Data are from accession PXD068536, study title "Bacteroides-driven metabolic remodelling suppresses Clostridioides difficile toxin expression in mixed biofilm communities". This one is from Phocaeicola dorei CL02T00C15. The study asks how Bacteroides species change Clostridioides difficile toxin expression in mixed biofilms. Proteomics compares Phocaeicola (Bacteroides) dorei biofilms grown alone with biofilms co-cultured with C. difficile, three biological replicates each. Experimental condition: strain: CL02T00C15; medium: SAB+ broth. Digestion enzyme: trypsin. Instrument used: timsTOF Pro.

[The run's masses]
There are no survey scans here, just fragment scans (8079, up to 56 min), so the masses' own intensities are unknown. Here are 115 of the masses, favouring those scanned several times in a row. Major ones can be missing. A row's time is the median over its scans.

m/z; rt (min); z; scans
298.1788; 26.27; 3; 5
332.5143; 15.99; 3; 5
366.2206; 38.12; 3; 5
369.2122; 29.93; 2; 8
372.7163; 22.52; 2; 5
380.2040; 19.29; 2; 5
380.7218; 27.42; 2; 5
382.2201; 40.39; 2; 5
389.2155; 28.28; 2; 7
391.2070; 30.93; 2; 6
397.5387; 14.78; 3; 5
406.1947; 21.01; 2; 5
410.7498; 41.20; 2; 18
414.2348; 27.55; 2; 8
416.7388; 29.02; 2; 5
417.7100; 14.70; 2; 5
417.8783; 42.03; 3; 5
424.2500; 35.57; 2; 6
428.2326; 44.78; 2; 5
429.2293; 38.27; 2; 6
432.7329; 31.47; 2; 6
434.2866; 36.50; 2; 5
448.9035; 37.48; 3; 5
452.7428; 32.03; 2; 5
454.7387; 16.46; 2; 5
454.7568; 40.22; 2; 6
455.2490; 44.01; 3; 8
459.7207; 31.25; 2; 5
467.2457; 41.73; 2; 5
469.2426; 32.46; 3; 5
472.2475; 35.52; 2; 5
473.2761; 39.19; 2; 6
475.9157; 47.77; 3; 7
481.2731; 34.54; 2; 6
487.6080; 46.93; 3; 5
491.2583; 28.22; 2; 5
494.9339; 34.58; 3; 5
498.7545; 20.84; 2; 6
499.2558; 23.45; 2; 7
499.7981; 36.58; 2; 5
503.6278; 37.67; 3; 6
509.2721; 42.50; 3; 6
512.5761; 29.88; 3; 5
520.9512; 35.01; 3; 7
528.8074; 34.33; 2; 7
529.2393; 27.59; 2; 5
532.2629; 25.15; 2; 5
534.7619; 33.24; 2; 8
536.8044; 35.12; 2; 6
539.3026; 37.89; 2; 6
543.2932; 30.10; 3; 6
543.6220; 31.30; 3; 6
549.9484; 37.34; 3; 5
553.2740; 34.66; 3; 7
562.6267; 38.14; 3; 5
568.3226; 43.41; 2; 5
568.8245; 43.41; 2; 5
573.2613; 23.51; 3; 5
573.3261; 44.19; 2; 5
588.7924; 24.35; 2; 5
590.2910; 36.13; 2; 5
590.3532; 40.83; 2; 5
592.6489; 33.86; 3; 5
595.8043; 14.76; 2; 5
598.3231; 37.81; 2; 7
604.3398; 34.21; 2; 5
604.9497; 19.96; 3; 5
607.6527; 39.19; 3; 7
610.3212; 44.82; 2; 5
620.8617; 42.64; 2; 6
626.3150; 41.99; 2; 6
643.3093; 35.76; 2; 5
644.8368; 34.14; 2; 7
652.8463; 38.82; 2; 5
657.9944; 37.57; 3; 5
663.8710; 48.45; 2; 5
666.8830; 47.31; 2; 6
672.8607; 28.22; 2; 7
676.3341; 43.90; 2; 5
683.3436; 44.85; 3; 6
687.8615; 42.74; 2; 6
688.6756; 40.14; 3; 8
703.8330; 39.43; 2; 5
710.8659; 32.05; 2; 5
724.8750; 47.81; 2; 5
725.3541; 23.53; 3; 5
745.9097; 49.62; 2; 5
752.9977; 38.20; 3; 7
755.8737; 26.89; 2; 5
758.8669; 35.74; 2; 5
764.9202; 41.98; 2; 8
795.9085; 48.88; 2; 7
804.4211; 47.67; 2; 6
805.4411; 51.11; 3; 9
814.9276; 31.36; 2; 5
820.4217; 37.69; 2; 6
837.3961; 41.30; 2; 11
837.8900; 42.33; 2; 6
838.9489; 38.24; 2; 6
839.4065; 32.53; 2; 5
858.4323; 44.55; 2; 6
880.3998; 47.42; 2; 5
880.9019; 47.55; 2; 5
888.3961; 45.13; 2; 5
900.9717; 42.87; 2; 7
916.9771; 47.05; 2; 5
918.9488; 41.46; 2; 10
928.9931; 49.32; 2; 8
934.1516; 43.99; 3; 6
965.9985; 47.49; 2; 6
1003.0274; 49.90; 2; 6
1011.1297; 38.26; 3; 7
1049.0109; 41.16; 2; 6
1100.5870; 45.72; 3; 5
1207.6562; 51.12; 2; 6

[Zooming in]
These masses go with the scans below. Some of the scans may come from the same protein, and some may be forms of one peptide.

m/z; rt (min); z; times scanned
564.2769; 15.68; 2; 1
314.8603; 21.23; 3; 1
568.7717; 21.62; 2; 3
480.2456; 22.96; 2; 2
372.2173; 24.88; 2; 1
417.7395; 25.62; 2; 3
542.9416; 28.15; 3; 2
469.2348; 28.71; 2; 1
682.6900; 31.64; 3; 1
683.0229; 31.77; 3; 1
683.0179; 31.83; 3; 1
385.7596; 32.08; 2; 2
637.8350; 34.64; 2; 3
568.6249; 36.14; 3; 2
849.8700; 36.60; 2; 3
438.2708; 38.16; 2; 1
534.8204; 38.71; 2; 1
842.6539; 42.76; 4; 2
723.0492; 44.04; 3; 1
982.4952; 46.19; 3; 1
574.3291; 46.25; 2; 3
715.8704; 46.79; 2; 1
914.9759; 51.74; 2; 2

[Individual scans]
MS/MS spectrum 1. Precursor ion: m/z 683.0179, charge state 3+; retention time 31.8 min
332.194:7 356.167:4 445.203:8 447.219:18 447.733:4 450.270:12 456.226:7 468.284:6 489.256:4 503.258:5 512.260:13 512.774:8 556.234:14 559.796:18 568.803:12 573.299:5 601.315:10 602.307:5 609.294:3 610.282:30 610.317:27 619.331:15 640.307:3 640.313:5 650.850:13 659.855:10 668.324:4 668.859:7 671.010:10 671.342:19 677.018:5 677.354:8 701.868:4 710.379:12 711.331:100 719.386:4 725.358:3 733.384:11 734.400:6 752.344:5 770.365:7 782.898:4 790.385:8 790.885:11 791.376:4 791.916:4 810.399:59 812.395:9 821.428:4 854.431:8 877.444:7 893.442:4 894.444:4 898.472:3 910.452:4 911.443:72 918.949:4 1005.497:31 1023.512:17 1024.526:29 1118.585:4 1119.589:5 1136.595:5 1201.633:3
Interpreted peaks: 711.331 is y7; 911.443 is y9; 810.399 is y8; 1005.497 is b10-H2O; 610.282 is y6; 1024.526 is y10; 610.317 is b12-H2O²⁺; 447.219 is y5; 559.796 is b11-H2O²⁺; 1023.512 is b10; 619.331 is b12²⁺; 556.234 is internal PGESGQ; 512.260 is b10²⁺; 568.803 is b11²⁺; 710.379 is b14-H2O²⁺; 450.270 is b4-H2O; 733.384 is b7-H2O; 790.885 is y16²⁺ iso1; 659.855 is b13-H2O²⁺; 790.385 is y16²⁺; 512.774 is y10²⁺; 854.431 is y17²⁺; 677.354 is parent-H2O³⁺ iso1; 877.444 is b9-H2O; 456.226 is y9²⁺; 332.194 is y4; 668.859 is b13²⁺; 468.284 is b4; 503.258 is b10-H2O²⁺; 1136.595 is b11; 1119.589 is b11-H2O iso1; 677.018 is parent-H2O³⁺; 640.313 is y13-NH3²⁺; 791.916 is b15-H2O²⁺; 894.444 is y9-H2O iso1; 893.442 is y9-H2O; 356.167 is y7²⁺; 1118.585 is b11-H2O; 719.386 is b14²⁺
Call: EPIKPGESGQITVTYN(deam)GAGK (90%)
Protein: DUF1573 domain-containing protein (FSA04_01395, A0A5C6LJD8)

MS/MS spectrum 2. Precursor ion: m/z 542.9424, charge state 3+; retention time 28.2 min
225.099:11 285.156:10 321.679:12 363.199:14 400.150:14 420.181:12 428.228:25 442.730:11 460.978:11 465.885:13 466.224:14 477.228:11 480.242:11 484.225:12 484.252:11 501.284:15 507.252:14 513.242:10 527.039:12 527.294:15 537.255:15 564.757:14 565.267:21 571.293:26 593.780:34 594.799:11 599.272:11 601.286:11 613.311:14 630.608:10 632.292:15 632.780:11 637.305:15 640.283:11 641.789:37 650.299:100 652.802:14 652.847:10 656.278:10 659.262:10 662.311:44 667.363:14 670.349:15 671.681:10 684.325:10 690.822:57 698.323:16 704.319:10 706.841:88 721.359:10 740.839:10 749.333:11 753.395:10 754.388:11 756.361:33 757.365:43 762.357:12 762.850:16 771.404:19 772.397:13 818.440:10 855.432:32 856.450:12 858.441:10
Interpreted peaks: 650.299 is y13²⁺; 706.841 is y14²⁺; 757.365 is y15²⁺; 641.789 is y13-NH3²⁺; 756.361 is y7; 855.432 is y8; 428.228 is y4; 698.323 is y14-NH3²⁺; 527.294 is y5; 507.252 is y10²⁺; 285.156 is internal ING
Call: LTINGN(deam)GTVDNVSHGK (75%); LTIN(deam)GNGTVDNVSHGK (25%)
The peaks do not settle the modification site.
Protein: Cell surface protein (E1I98_20405, A0A4R4GDQ8)

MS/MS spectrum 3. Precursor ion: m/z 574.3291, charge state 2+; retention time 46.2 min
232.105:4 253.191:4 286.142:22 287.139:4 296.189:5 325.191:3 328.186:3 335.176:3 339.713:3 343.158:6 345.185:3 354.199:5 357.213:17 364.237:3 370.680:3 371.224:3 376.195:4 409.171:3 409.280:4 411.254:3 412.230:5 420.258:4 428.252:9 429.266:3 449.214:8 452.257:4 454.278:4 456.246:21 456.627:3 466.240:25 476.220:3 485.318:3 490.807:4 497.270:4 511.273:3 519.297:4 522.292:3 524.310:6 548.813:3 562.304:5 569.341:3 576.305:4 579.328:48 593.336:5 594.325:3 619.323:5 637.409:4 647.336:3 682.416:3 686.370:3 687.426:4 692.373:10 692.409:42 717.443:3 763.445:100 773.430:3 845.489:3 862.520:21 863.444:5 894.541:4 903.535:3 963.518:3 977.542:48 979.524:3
Interpreted peaks: 763.445 is y6; 579.328 is y4; 977.542 is y8; 692.409 is y5; 466.240 is y3; 286.142 is b3; 456.246 is b5; 862.520 is y7; 428.252 is a5; 449.214 is y3-NH3; 562.304 is y4-NH3; 845.489 is b8; 682.416 is b7; 328.186 is internal IDV
Call: GIDVALLYQR (99%)
Protein: Endonuclease (CE91St7_26690, A0A076IQV4)

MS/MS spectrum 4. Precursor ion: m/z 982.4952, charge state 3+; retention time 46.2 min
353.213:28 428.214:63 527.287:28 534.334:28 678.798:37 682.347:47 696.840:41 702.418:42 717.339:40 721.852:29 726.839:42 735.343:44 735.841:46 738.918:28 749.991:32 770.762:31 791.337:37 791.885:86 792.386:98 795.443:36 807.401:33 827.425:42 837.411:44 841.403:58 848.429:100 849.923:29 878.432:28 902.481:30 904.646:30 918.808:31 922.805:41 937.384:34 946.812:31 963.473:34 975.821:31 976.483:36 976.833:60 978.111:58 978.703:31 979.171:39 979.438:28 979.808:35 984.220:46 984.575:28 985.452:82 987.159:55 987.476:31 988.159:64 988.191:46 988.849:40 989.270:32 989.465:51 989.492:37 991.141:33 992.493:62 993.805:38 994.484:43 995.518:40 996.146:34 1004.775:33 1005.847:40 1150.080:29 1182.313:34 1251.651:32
Interpreted peaks: nothing assigned
Call: none found

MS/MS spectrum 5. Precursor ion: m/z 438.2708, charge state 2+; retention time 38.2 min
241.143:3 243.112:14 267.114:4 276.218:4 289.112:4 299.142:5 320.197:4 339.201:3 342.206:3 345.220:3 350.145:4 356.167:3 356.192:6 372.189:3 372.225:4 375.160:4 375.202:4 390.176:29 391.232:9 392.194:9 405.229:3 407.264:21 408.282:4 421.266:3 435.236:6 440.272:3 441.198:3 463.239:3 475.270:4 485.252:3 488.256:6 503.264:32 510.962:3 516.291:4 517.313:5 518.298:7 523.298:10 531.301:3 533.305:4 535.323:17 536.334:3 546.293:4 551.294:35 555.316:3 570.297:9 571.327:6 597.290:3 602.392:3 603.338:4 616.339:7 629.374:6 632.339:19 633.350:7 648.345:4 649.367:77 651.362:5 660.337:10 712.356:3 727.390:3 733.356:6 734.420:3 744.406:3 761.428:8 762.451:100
Interpreted peaks: 762.451 is y6; 649.367 is y5; 503.264 is internal LNQF; 390.176 is internal NQF; 407.264 is y3; 632.339 is y5-NH3; 535.323 is y4; 518.298 is y4-NH3; 616.339 is b5; 356.192 is internal LNQ; 517.313 is y4-H2O
Call: ILNQFIK (98%)
Protein: N-succinylornithine carbamoyltransferase (argF', A0A412ZH87)

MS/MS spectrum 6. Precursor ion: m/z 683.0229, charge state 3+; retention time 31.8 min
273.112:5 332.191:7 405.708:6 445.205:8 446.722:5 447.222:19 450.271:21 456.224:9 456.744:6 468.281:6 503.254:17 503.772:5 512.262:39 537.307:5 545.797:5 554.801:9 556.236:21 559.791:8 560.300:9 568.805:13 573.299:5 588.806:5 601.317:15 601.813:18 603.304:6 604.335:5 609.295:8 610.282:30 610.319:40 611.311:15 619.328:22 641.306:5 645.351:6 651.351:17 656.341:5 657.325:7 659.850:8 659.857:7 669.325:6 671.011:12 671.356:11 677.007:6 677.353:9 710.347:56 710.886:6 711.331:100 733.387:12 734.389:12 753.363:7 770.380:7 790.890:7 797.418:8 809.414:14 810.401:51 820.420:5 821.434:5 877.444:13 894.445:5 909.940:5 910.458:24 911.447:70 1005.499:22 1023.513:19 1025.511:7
Same precursor as scan 1 and at about the same time. Recurring here: scan 1's b12²⁺, y4, y5, y6, y7, y8, y9 and y9²⁺.
Interpreted peaks: 711.331 is y7; 911.447 is y9; 810.401 is y8; 610.319 is b12-H2O²⁺; 512.262 is b10²⁺; 610.282 is y6; 619.328 is b12²⁺; 1005.499 is b10-H2O; 450.271 is b4-H2O; 556.236 is internal PGESGQ; 1023.513 is b10; 447.222 is y5; 503.254 is b10-H2O²⁺; 877.444 is b9-H2O; 568.805 is b11²⁺; 733.387 is b7-H2O; 677.353 is parent-NH3³⁺; 456.224 is y9²⁺; 559.791 is b11-H2O²⁺; 332.191 is y4; 659.857 is b13-H2O²⁺; 405.708 is y8²⁺; 468.281 is b4; 677.007 is parent-H2O³⁺; 503.772 is y10-H2O²⁺; 820.420 is b8-H2O; 604.335 is b6-H2O
Call: EPIKPGESGQITVTYN(deam)GAGK (90%)
Protein: DUF1573 domain-containing protein (FSA04_01395, A0A5C6LJD8)

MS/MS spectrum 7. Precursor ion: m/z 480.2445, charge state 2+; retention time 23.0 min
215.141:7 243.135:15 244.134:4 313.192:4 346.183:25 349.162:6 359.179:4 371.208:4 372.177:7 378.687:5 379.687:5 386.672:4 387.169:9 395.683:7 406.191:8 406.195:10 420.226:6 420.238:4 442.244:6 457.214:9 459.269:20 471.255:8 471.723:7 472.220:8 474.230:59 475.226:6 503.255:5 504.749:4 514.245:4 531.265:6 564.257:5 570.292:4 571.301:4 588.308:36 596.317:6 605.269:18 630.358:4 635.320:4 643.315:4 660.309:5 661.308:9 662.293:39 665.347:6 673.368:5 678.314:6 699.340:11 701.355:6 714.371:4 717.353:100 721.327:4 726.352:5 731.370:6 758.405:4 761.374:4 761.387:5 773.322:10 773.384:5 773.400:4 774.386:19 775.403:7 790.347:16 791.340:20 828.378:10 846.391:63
Interpreted peaks: 717.353 is y6; 846.391 is y7; 588.308 is y5; 346.183 is y3; 459.269 is y4; 243.135 is b2; 699.340 is y6-H2O; 828.378 is y7-H2O; 472.220 is parent-NH3²⁺ iso1; 471.723 is parent-NH3²⁺; 372.177 is b3; 215.141 is a2; 442.244 is y4-NH3; 570.292 is y5-H2O; 359.179 is y6²⁺
Call: IEEELGNR (99%)
Protein: Enolase (eno, A0A5C6KHF9)

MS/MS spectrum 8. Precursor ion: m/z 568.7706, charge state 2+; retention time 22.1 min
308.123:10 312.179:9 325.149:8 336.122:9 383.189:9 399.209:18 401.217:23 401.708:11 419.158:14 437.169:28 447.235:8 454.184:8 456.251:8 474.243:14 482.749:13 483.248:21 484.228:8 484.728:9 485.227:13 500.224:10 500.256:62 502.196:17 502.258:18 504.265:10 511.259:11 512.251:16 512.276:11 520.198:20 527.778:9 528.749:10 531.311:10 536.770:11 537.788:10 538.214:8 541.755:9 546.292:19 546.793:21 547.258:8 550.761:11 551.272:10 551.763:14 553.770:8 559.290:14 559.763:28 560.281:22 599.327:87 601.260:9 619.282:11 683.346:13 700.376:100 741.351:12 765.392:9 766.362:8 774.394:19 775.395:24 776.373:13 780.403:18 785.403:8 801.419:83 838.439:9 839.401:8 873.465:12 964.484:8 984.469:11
Interpreted peaks: 700.376 is y6; 599.327 is y5; 801.419 is y7; 500.256 is y4; 559.763 is parent-H2O²⁺; 437.169 is b4; 401.217 is y7²⁺; 520.198 is b5-H2O; 399.209 is y3; 502.258 is y9-H2O²⁺; 419.158 is b4-H2O; 482.749 is y8²⁺; 683.346 is y6-NH3; 511.259 is y9²⁺; 619.282 is b6-H2O; 308.123 is a3; 312.179 is y2; 336.122 is b3; 964.484 is y8; 538.214 is b5
Call: N(deam)GYTTVTSHR (99%)
Protein: Enolase (eno, A0A5C6KHF9)

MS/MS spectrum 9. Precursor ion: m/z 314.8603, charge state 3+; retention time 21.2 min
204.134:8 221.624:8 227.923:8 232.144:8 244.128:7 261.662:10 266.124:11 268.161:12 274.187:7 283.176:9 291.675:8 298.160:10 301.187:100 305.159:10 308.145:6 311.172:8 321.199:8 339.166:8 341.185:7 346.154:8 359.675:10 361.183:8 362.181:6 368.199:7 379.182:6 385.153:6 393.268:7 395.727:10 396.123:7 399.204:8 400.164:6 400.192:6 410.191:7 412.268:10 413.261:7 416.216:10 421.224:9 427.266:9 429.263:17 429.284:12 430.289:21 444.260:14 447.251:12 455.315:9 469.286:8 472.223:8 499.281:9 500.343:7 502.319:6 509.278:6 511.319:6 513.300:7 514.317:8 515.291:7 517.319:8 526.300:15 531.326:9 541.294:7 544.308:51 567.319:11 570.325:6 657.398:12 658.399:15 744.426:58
Interpreted peaks: 301.187 is y3; 744.426 is y7; 544.308 is y5; 526.300 is y5-H2O; 657.398 is y6; 268.161 is b3-H2O; 429.284 is y4; 283.176 is y3-H2O; 204.134 is y2
Call: VVSLDKPGK (99%)
Protein: Choloylglycine hydrolase (CE91St7_30080, A0A076IM21)

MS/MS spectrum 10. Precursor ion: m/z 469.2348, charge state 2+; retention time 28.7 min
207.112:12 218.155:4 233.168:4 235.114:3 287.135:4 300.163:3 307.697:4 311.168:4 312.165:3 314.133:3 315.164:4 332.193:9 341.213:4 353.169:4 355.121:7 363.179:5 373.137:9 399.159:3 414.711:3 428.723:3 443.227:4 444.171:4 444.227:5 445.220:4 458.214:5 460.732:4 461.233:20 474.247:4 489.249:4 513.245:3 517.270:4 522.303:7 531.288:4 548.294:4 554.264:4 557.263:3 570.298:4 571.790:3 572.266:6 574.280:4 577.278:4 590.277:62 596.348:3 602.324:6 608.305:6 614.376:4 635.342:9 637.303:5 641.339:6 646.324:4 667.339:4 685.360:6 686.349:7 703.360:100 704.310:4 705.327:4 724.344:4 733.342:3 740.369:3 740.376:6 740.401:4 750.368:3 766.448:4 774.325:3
Interpreted peaks: 703.360 is y6; 590.277 is y5; 461.233 is y4; 207.112 is a2; 332.193 is y3; 373.137 is internal EEN; 686.349 is y6-NH3; 572.266 is y5-H2O; 685.360 is y6-H2O; 444.171 is internal EENA; 315.164 is y3-NH3; 443.227 is y4-H2O; 774.325 is b7-NH3
Call: SFLEENAK (99%)
Protein: Peptidyl-prolyl cis-trans isomerase (CE91St7_17050, A0A076II47)

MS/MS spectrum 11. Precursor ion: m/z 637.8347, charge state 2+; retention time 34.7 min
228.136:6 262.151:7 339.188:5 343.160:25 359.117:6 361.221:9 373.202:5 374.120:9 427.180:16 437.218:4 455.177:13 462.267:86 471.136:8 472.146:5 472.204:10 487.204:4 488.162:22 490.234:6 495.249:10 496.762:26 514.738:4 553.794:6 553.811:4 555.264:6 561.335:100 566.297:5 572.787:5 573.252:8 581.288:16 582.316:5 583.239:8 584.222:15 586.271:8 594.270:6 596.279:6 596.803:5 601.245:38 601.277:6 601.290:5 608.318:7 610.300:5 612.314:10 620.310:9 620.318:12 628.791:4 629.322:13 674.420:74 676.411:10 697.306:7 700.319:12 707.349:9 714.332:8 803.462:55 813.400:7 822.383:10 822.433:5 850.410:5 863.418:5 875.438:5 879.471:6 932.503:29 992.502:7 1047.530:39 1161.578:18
Interpreted peaks: 561.335 is y5; 462.267 is y4; 674.420 is y6; 803.462 is y7; 1047.530 is y9; 601.245 is b5; 932.503 is y8; 343.160 is b3; 488.162 is internal NDEE; 1161.578 is y10; 581.288 is y10²⁺; 584.222 is b5-NH3; 629.322 is parent-NH3²⁺; 455.177 is b4-NH3; 472.204 is b4; 361.221 is y3; 374.120 is internal DEE; 583.239 is b5-H2O; 573.252 is a5; 714.332 is b6; 813.400 is b7; 262.151 is y2; 697.306 is b6-NH3; 359.117 is internal NDE; 228.136 is b2; 487.204 is internal DEEL
Call: INDEELVTVSR (99%)
Protein: Fructokinase (CE91St7_19370, A0AA37KF13)

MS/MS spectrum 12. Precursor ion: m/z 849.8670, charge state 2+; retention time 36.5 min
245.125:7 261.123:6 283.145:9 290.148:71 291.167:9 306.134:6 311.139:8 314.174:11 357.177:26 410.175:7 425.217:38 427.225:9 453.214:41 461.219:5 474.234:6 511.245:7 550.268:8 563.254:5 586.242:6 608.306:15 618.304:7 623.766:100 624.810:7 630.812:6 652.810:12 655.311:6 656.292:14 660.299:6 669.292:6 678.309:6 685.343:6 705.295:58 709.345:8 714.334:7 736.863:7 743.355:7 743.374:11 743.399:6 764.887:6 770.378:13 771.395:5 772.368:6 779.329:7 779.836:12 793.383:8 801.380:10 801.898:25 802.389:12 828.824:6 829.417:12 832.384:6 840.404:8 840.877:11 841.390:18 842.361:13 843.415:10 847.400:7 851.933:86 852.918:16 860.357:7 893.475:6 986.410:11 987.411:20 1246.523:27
Interpreted peaks: 623.766 is y12²⁺; 290.148 is b3; 705.295 is y13²⁺; 453.214 is b4; 425.217 is a4; 1246.523 is y12; 656.292 is y6; 842.361 is y8; 986.410 is y10; 291.167 is y3; 550.268 is b5
Call: AAFYPYGSDASYDGSK (90%)
Protein: Cell surface protein (E1I98_20405, A0A4R4GDQ8)

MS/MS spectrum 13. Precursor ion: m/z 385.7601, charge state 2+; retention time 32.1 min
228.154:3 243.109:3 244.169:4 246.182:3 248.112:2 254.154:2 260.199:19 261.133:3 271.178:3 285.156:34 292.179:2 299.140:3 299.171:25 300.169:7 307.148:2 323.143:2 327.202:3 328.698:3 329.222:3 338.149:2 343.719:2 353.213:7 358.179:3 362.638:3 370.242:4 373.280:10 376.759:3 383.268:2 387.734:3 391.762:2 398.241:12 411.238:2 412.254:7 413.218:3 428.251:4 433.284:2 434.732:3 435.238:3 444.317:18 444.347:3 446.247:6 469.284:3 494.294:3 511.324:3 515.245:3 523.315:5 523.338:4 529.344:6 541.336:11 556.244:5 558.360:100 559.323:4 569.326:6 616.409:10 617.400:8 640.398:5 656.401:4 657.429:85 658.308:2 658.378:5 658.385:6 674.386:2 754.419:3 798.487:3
Interpreted peaks: 558.360 is y5; 657.429 is y6; 285.156 is internal VNA; 299.171 is internal NAI; 260.199 is y2; 444.317 is y4; 398.241 is b4; 541.336 is y5-NH3; 373.280 is y3; 412.254 is internal NAIL; 640.398 is y6-NH3; 370.242 is a4; 327.202 is b3; 511.324 is b5; 494.294 is b5-NH3; 376.759 is parent-H2O²⁺; 329.222 is y6²⁺
Call: IVNAILK (95%)
Protein: Large ribosomal subunit protein bL25 (rplY, A0A5C6KAJ2)

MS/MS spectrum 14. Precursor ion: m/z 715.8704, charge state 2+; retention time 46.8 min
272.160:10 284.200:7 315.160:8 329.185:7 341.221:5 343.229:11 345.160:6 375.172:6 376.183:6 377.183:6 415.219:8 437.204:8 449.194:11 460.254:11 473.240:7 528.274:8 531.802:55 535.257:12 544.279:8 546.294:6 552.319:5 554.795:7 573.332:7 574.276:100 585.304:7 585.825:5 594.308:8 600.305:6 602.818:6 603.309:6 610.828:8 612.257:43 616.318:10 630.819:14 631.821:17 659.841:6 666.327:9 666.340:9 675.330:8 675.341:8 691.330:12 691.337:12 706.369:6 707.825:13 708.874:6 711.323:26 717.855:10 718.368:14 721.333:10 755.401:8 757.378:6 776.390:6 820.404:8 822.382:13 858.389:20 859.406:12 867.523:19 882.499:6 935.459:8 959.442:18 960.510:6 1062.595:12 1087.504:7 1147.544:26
Interpreted peaks: 574.276 is y10²⁺; 1147.544 is y10; 630.819 is y11²⁺; 822.382 is y7; 691.337 is y6; 666.340 is y12²⁺; 935.459 is y8; 284.200 is b3
Call: VAIPDIMDNSSLR (99%)
Protein: PASTA domain-containing protein (CE91St7_06370, A0A076IXV9)

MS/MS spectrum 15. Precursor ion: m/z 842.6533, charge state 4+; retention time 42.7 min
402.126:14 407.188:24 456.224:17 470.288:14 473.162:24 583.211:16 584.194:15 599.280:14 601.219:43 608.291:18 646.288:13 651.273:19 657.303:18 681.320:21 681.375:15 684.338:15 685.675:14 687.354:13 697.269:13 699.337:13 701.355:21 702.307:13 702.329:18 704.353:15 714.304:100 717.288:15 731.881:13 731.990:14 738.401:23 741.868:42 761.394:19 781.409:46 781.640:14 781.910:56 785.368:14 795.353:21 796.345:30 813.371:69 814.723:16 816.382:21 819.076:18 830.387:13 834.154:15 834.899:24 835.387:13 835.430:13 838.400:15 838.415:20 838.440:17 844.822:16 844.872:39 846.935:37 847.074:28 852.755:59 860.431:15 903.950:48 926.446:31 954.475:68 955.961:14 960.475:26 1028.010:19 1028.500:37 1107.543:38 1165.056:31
Interpreted peaks: 714.304 is b7; 813.371 is b8; 954.475 is y17²⁺; 781.910 is y14²⁺ iso1; 903.950 is y16²⁺; 781.409 is y14²⁺; 601.219 is b6; 846.935 is y15²⁺; 796.345 is b8-NH3; 473.162 is b5; 838.415 is y15-NH3²⁺; 1028.010 is y18²⁺; 583.211 is b6-H2O; 814.723 is y22³⁺; 838.400 is parent-NH3⁴⁺; 584.194 is b6-NH3; 685.675 is y18³⁺; 402.126 is b4
Call: NDDGAQLVINDGTFTNMSQATVQNHHVAEIK (90%)
Protein: Cell surface protein (E1I98_20405, A0A4R4GDQ8)

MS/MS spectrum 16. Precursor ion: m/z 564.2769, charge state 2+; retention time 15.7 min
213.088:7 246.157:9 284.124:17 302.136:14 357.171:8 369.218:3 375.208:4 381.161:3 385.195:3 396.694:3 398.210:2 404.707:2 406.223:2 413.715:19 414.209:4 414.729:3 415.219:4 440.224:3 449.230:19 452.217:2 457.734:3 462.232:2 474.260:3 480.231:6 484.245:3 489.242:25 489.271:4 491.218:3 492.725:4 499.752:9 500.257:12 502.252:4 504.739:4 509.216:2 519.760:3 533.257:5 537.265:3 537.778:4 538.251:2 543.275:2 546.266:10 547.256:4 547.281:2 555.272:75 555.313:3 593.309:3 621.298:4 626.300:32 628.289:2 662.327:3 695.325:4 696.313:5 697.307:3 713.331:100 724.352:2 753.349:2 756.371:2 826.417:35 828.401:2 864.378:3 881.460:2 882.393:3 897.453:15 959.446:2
Interpreted peaks: 713.331 is y6; 555.272 is parent-H2O²⁺; 826.417 is y7; 626.300 is y5; 489.242 is y4; 449.230 is y8²⁺; 413.715 is y7²⁺; 284.124 is b3-H2O; 897.453 is y8; 302.136 is b3; 499.752 is y9²⁺; 246.157 is y2; 357.171 is y6²⁺; 213.088 is b2-H2O; 696.313 is y6-NH3; 502.252 is b5; 695.325 is y6-H2O; 621.298 is b6-H2O; 415.219 is b4; 440.224 is y8-H2O²⁺; 484.245 is b5-H2O; 882.393 is b8; 864.378 is b8-H2O; 753.349 is b7; 404.707 is y7-H2O²⁺
Call: ETAISHNEAR (99%)
Protein: Peptidyl-prolyl cis-trans isomerase (CE91St7_17050, A0A076II47)

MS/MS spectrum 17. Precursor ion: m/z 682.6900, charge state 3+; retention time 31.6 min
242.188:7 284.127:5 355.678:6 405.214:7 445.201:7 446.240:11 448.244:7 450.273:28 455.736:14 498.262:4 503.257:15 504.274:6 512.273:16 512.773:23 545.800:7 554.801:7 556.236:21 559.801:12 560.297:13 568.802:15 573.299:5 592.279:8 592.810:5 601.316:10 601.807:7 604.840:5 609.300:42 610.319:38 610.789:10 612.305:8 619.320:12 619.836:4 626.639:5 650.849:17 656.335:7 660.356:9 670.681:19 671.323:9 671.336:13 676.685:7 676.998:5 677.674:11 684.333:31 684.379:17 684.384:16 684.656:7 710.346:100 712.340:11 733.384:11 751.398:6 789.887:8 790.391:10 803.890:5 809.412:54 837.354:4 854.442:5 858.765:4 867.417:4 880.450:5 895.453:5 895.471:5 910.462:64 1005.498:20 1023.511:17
Relative to scan 1, this peptide measures about 0.98 Da lighter. Recurring here: that scan's b10, b11²⁺ and b12²⁺. Shifted by that mass, divided by the ion's charge: that scan's y5 to 446.240, y6 to 609.300, y7 to 710.346, y7²⁺ to 355.678, y8 to 809.412.
Interpreted peaks: 710.346 is y7; 910.462 is y9; 809.412 is y8; 609.300 is y6; 610.319 is b12-H2O²⁺; 450.273 is b4-H2O; 556.236 is internal PGESGQ; 1005.498 is b10-H2O; 1023.511 is b10; 512.273 is y10²⁺; 568.802 is b11²⁺; 503.257 is b10-H2O²⁺; 455.736 is y9²⁺; 619.320 is b12²⁺; 559.801 is b11-H2O²⁺; 446.240 is y5; 733.384 is b7-H2O; 790.391 is y16²⁺ iso1; 789.887 is y16²⁺; 592.279 is y6-NH3; 405.214 is y8²⁺; 676.685 is parent-H2O³⁺; 242.188 is internal IK; 355.678 is y7²⁺; 751.398 is b7; 895.453 is b9
Call: EPIKPGESGQITVTYNGAGK (90%)
Protein: DUF1573 domain-containing protein (FSA04_01395, A0A5C6LJD8)

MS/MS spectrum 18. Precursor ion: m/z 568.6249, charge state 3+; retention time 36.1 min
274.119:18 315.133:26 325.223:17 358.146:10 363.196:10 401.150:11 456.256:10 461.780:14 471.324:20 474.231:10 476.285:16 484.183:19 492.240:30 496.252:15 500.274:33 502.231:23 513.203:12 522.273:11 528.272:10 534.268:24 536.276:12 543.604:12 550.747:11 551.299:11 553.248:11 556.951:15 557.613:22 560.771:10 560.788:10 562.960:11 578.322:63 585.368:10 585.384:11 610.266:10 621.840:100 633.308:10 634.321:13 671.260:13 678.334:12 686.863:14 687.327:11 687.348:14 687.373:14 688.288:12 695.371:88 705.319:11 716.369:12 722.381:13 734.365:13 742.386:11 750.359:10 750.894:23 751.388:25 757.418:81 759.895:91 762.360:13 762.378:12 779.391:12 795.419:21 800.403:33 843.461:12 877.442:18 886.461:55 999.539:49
Interpreted peaks: 621.840 is y12²⁺; 759.895 is y14²⁺; 695.371 is y13²⁺; 757.418 is y7; 578.322 is y11²⁺; 886.461 is y8; 999.539 is y9; 500.274 is y9²⁺; 800.403 is b8-H2O; 315.133 is b3; 751.388 is y14-NH3²⁺; 750.894 is y14-H2O²⁺; 795.419 is y15²⁺; 471.324 is y4; 325.223 is internal PVK; 686.863 is y13-NH3²⁺; 779.391 is b15²⁺; 688.288 is b7-NH3; 705.319 is b7; 562.960 is parent-NH3³⁺; 585.368 is y5
Call: NAEFSGVLEGDNPVKK (99%)
Protein: Cell surface protein (E1I98_20405, A0A4R4GDQ8)

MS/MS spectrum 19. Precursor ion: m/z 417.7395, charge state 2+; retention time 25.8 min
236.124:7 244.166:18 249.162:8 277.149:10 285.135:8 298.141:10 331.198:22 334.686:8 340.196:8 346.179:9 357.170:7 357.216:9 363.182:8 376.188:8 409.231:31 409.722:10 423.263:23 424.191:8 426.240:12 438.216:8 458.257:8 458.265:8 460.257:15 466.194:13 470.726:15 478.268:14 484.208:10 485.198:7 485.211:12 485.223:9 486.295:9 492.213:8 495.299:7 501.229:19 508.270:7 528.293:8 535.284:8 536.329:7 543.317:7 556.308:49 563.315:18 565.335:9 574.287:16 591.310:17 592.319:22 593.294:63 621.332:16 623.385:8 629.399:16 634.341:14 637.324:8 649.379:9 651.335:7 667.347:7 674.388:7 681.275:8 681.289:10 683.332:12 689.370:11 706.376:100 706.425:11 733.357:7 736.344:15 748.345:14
Interpreted peaks: 706.376 is y6; 593.294 is y5; 409.231 is parent-NH3²⁺; 331.198 is y3; 244.166 is y2; 591.310 is b5; 574.287 is b5-NH3; 460.257 is y4-H2O; 478.268 is y4; 357.216 is b3; 376.188 is internal IDF
Call: KIDFSPK (95%)
Protein: Linear amide C-N hydrolase (GKD17_15255, A0A858XQA4)

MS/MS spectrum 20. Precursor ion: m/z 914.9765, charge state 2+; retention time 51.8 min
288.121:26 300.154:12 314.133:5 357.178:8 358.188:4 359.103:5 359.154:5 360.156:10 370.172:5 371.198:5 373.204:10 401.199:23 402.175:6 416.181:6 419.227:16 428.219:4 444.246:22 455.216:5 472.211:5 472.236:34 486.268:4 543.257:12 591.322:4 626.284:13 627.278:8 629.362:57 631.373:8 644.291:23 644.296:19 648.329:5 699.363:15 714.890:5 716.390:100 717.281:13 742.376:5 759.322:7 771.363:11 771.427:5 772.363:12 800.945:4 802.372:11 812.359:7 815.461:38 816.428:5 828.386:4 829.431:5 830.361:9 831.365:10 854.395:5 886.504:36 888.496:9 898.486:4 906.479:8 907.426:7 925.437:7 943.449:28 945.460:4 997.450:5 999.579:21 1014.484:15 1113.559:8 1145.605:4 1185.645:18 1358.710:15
Interpreted peaks: 716.390 is y7; 629.362 is y6; 815.461 is y8; 886.504 is y9; 472.236 is b5; 943.449 is b9; 288.121 is b3; 401.199 is b4; 644.291 is b7; 444.246 is a5; 999.579 is y10; 1185.645 is y11; 419.227 is y4; 699.363 is y7-NH3; 1014.484 is b10; 626.284 is b7-H2O; 300.154 is internal ADL; 802.372 is a8; 830.361 is b8; 357.178 is internal DLAG; 1113.559 is b11; 906.479 is parent-NH3²⁺; 812.359 is b8-H2O; 925.437 is b9-H2O; 771.427 is y15²⁺; 714.890 is y14²⁺
Call: TADLAGDWLAVSPLTGNK (99%)
Protein: BACON domain-containing protein (DWW04_08635, A0A412ZCU8)

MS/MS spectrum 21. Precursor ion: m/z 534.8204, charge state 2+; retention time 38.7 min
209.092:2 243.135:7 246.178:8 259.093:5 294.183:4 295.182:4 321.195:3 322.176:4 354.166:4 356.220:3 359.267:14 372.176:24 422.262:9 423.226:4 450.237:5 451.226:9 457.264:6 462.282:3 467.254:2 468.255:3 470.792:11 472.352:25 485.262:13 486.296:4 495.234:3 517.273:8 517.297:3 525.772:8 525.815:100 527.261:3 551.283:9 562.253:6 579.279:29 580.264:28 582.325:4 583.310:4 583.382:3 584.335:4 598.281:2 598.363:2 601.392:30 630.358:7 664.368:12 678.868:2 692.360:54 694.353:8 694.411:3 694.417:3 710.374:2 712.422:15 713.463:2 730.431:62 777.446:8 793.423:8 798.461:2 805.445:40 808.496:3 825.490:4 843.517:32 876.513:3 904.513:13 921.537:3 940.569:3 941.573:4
Interpreted peaks: 525.815 is parent-H2O²⁺; 730.431 is y6; 692.360 is b6-H2O; 805.445 is b7-H2O; 843.517 is y7; 601.392 is y5; 579.279 is b5-H2O; 580.264 is b5-NH3; 472.352 is y4; 372.176 is internal IEE; 712.422 is y6-H2O; 359.267 is y3; 904.513 is b8-H2O; 485.262 is internal IEEI; 470.792 is y8²⁺; 451.226 is b4-NH3; 422.262 is y7²⁺; 246.178 is y2; 243.135 is internal IE; 259.093 is internal EE; 450.237 is b4-H2O; 322.176 is b3-NH3; 354.166 is internal IEE-H2O; 941.573 is y8 iso1; 940.569 is y8; 468.255 is b4; 583.382 is y5-H2O; 321.195 is b3-H2O; 462.282 is y8-NH3²⁺; 356.220 is internal EII; 209.092 is b2-NH3; 710.374 is b6
Call: QPIEEIIVK (99%)
Protein: Choloylglycine hydrolase (CE91St7_30080, A0A076IM21)

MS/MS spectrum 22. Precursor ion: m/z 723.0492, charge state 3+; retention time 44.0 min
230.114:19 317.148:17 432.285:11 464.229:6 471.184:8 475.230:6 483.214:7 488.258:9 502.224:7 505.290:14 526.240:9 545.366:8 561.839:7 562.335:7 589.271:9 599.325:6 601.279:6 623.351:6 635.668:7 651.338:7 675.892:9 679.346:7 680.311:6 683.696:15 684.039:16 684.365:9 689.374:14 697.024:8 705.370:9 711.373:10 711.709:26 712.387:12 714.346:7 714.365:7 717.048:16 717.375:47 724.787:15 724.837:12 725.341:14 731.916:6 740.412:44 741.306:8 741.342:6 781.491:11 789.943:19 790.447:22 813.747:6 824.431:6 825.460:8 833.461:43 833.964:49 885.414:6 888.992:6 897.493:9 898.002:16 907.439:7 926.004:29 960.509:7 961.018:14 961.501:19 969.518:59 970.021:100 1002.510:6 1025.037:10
Interpreted peaks: 970.021 is y18²⁺ iso1; 969.518 is y18²⁺; 833.964 is y15²⁺ iso1; 717.375 is parent-NH3³⁺; 740.412 is y13²⁺; 833.461 is y15²⁺; 926.004 is y17²⁺; 790.447 is y14²⁺ iso1; 789.943 is y14²⁺; 230.114 is b2; 317.148 is b3; 717.048 is parent-H2O³⁺; 898.002 is y16²⁺ iso1; 505.290 is y9²⁺; 961.018 is y18-NH3²⁺; 781.491 is y7; 432.285 is y4; 1025.037 is y19-NH3²⁺; 675.892 is y12²⁺; 897.493 is y16²⁺; 545.366 is y5; 960.509 is y18-H2O²⁺; 502.224 is b5; 561.839 is y10²⁺; 888.992 is y16-NH3²⁺; 1002.510 is b19-NH3²⁺
Call: TQSGQSVELDLNNHVLTLAK (99%)
Protein: Cell surface protein (E1I98_20405, A0A4R4GDQ8)

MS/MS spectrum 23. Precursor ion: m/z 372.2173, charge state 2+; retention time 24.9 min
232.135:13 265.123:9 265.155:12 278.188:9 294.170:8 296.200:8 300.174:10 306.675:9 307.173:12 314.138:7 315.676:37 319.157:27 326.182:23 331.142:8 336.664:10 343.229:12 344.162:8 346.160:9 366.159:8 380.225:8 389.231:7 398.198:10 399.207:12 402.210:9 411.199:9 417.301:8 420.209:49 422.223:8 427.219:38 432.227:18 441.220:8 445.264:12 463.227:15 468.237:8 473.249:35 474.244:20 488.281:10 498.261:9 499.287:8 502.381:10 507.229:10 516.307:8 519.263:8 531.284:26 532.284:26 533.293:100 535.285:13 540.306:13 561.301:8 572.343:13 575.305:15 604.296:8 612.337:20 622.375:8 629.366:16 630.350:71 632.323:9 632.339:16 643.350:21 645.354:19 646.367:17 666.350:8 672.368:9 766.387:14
Interpreted peaks: 533.293 is y5; 630.350 is y6; 420.209 is y4; 427.219 is internal PLTN(deam); 315.676 is y6²⁺; 319.157 is y3; 612.337 is y6-H2O; 540.306 is b5; 306.675 is y6-H2O²⁺
Call: LPLTN(deam)GK (90%)
Protein: Linear amide C-N hydrolase (GKD17_15255, A0A858XQA4)

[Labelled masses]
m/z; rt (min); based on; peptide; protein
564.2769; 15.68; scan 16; ETAISHNEAR; Peptidyl-prolyl cis-trans isomerase (A0A076II47)
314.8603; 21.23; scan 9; VVSLDKPGK; Choloylglycine hydrolase (A0A076IM21)
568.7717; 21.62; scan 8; N(deam)GYTTVTSHR; eno
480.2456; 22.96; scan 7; IEEELGNR; eno
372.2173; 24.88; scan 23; LPLTN(deam)GK; Linear amide C-N hydrolase (A0A858XQA4)
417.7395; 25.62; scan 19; KIDFSPK; Linear amide C-N hydrolase (A0A858XQA4)
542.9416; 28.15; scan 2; LTINGN(deam)GTVDNVSHGK (site uncertain); Cell surface protein (A0A4R4GDQ8)
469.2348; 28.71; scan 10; SFLEENAK; Peptidyl-prolyl cis-trans isomerase (A0A076II47)
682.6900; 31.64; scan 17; EPIKPGESGQITVTYNGAGK; DUF1573 domain-containing protein (A0A5C6LJD8)
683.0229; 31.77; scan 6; EPIKPGESGQITVTYN(deam)GAGK; DUF1573 domain-containing protein (A0A5C6LJD8)
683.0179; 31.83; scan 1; EPIKPGESGQITVTYN(deam)GAGK; DUF1573 domain-containing protein (A0A5C6LJD8)
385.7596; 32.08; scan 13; IVNAILK; rplY
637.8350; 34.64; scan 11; INDEELVTVSR; Fructokinase (A0AA37KF13)
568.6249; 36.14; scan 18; NAEFSGVLEGDNPVKK; Cell surface protein (A0A4R4GDQ8)
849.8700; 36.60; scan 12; AAFYPYGSDASYDGSK; Cell surface protein (A0A4R4GDQ8)
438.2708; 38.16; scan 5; ILNQFIK; argF'
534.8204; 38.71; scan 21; QPIEEIIVK; Choloylglycine hydrolase (A0A076IM21)
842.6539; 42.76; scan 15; NDDGAQLVINDGTFTNMSQATVQNHHVAEIK; Cell surface protein (A0A4R4GDQ8)
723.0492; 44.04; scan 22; TQSGQSVELDLNNHVLTLAK; Cell surface protein (A0A4R4GDQ8)
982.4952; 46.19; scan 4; unlabelled; -
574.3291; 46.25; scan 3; GIDVALLYQR; Endonuclease (A0A076IQV4)
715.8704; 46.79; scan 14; VAIPDIMDNSSLR; PASTA domain-containing protein (A0A076IXV9)
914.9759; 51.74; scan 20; TADLAGDWLAVSPLTGNK; BACON domain-containing protein (A0A412ZCU8)

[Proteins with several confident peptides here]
- Scans 2, 12, 15, 18 and 22: 5 peptides of Cell surface protein (E1I98_20405, A0A4R4GDQ8). These scans cover residues 87-118, 525-540, 644-674 and 760-779 of its 943 residues.
- Scans 7 and 8: 2 peptides of Enolase (eno, A0A5C6KHF9). These scans cover residues 360-369 and 410-417 of its 431 residues.
- Scans 9 and 21: 2 peptides of Choloylglycine hydrolase (CE91St7_30080, A0A076IM21). These scans cover residues 153-161 and 351-359 of its 359 residues.
- Scans 10 and 16: 2 peptides of Peptidyl-prolyl cis-trans isomerase (CE91St7_17050, A0A076II47). These scans cover residues 41-50 and 74-81 of its 194 residues.
- Scans 19 and 23: 2 peptides of Linear amide C-N hydrolase (GKD17_15255, A0A858XQA4). These scans cover residues 309-315 and 321-327 of its 352 residues.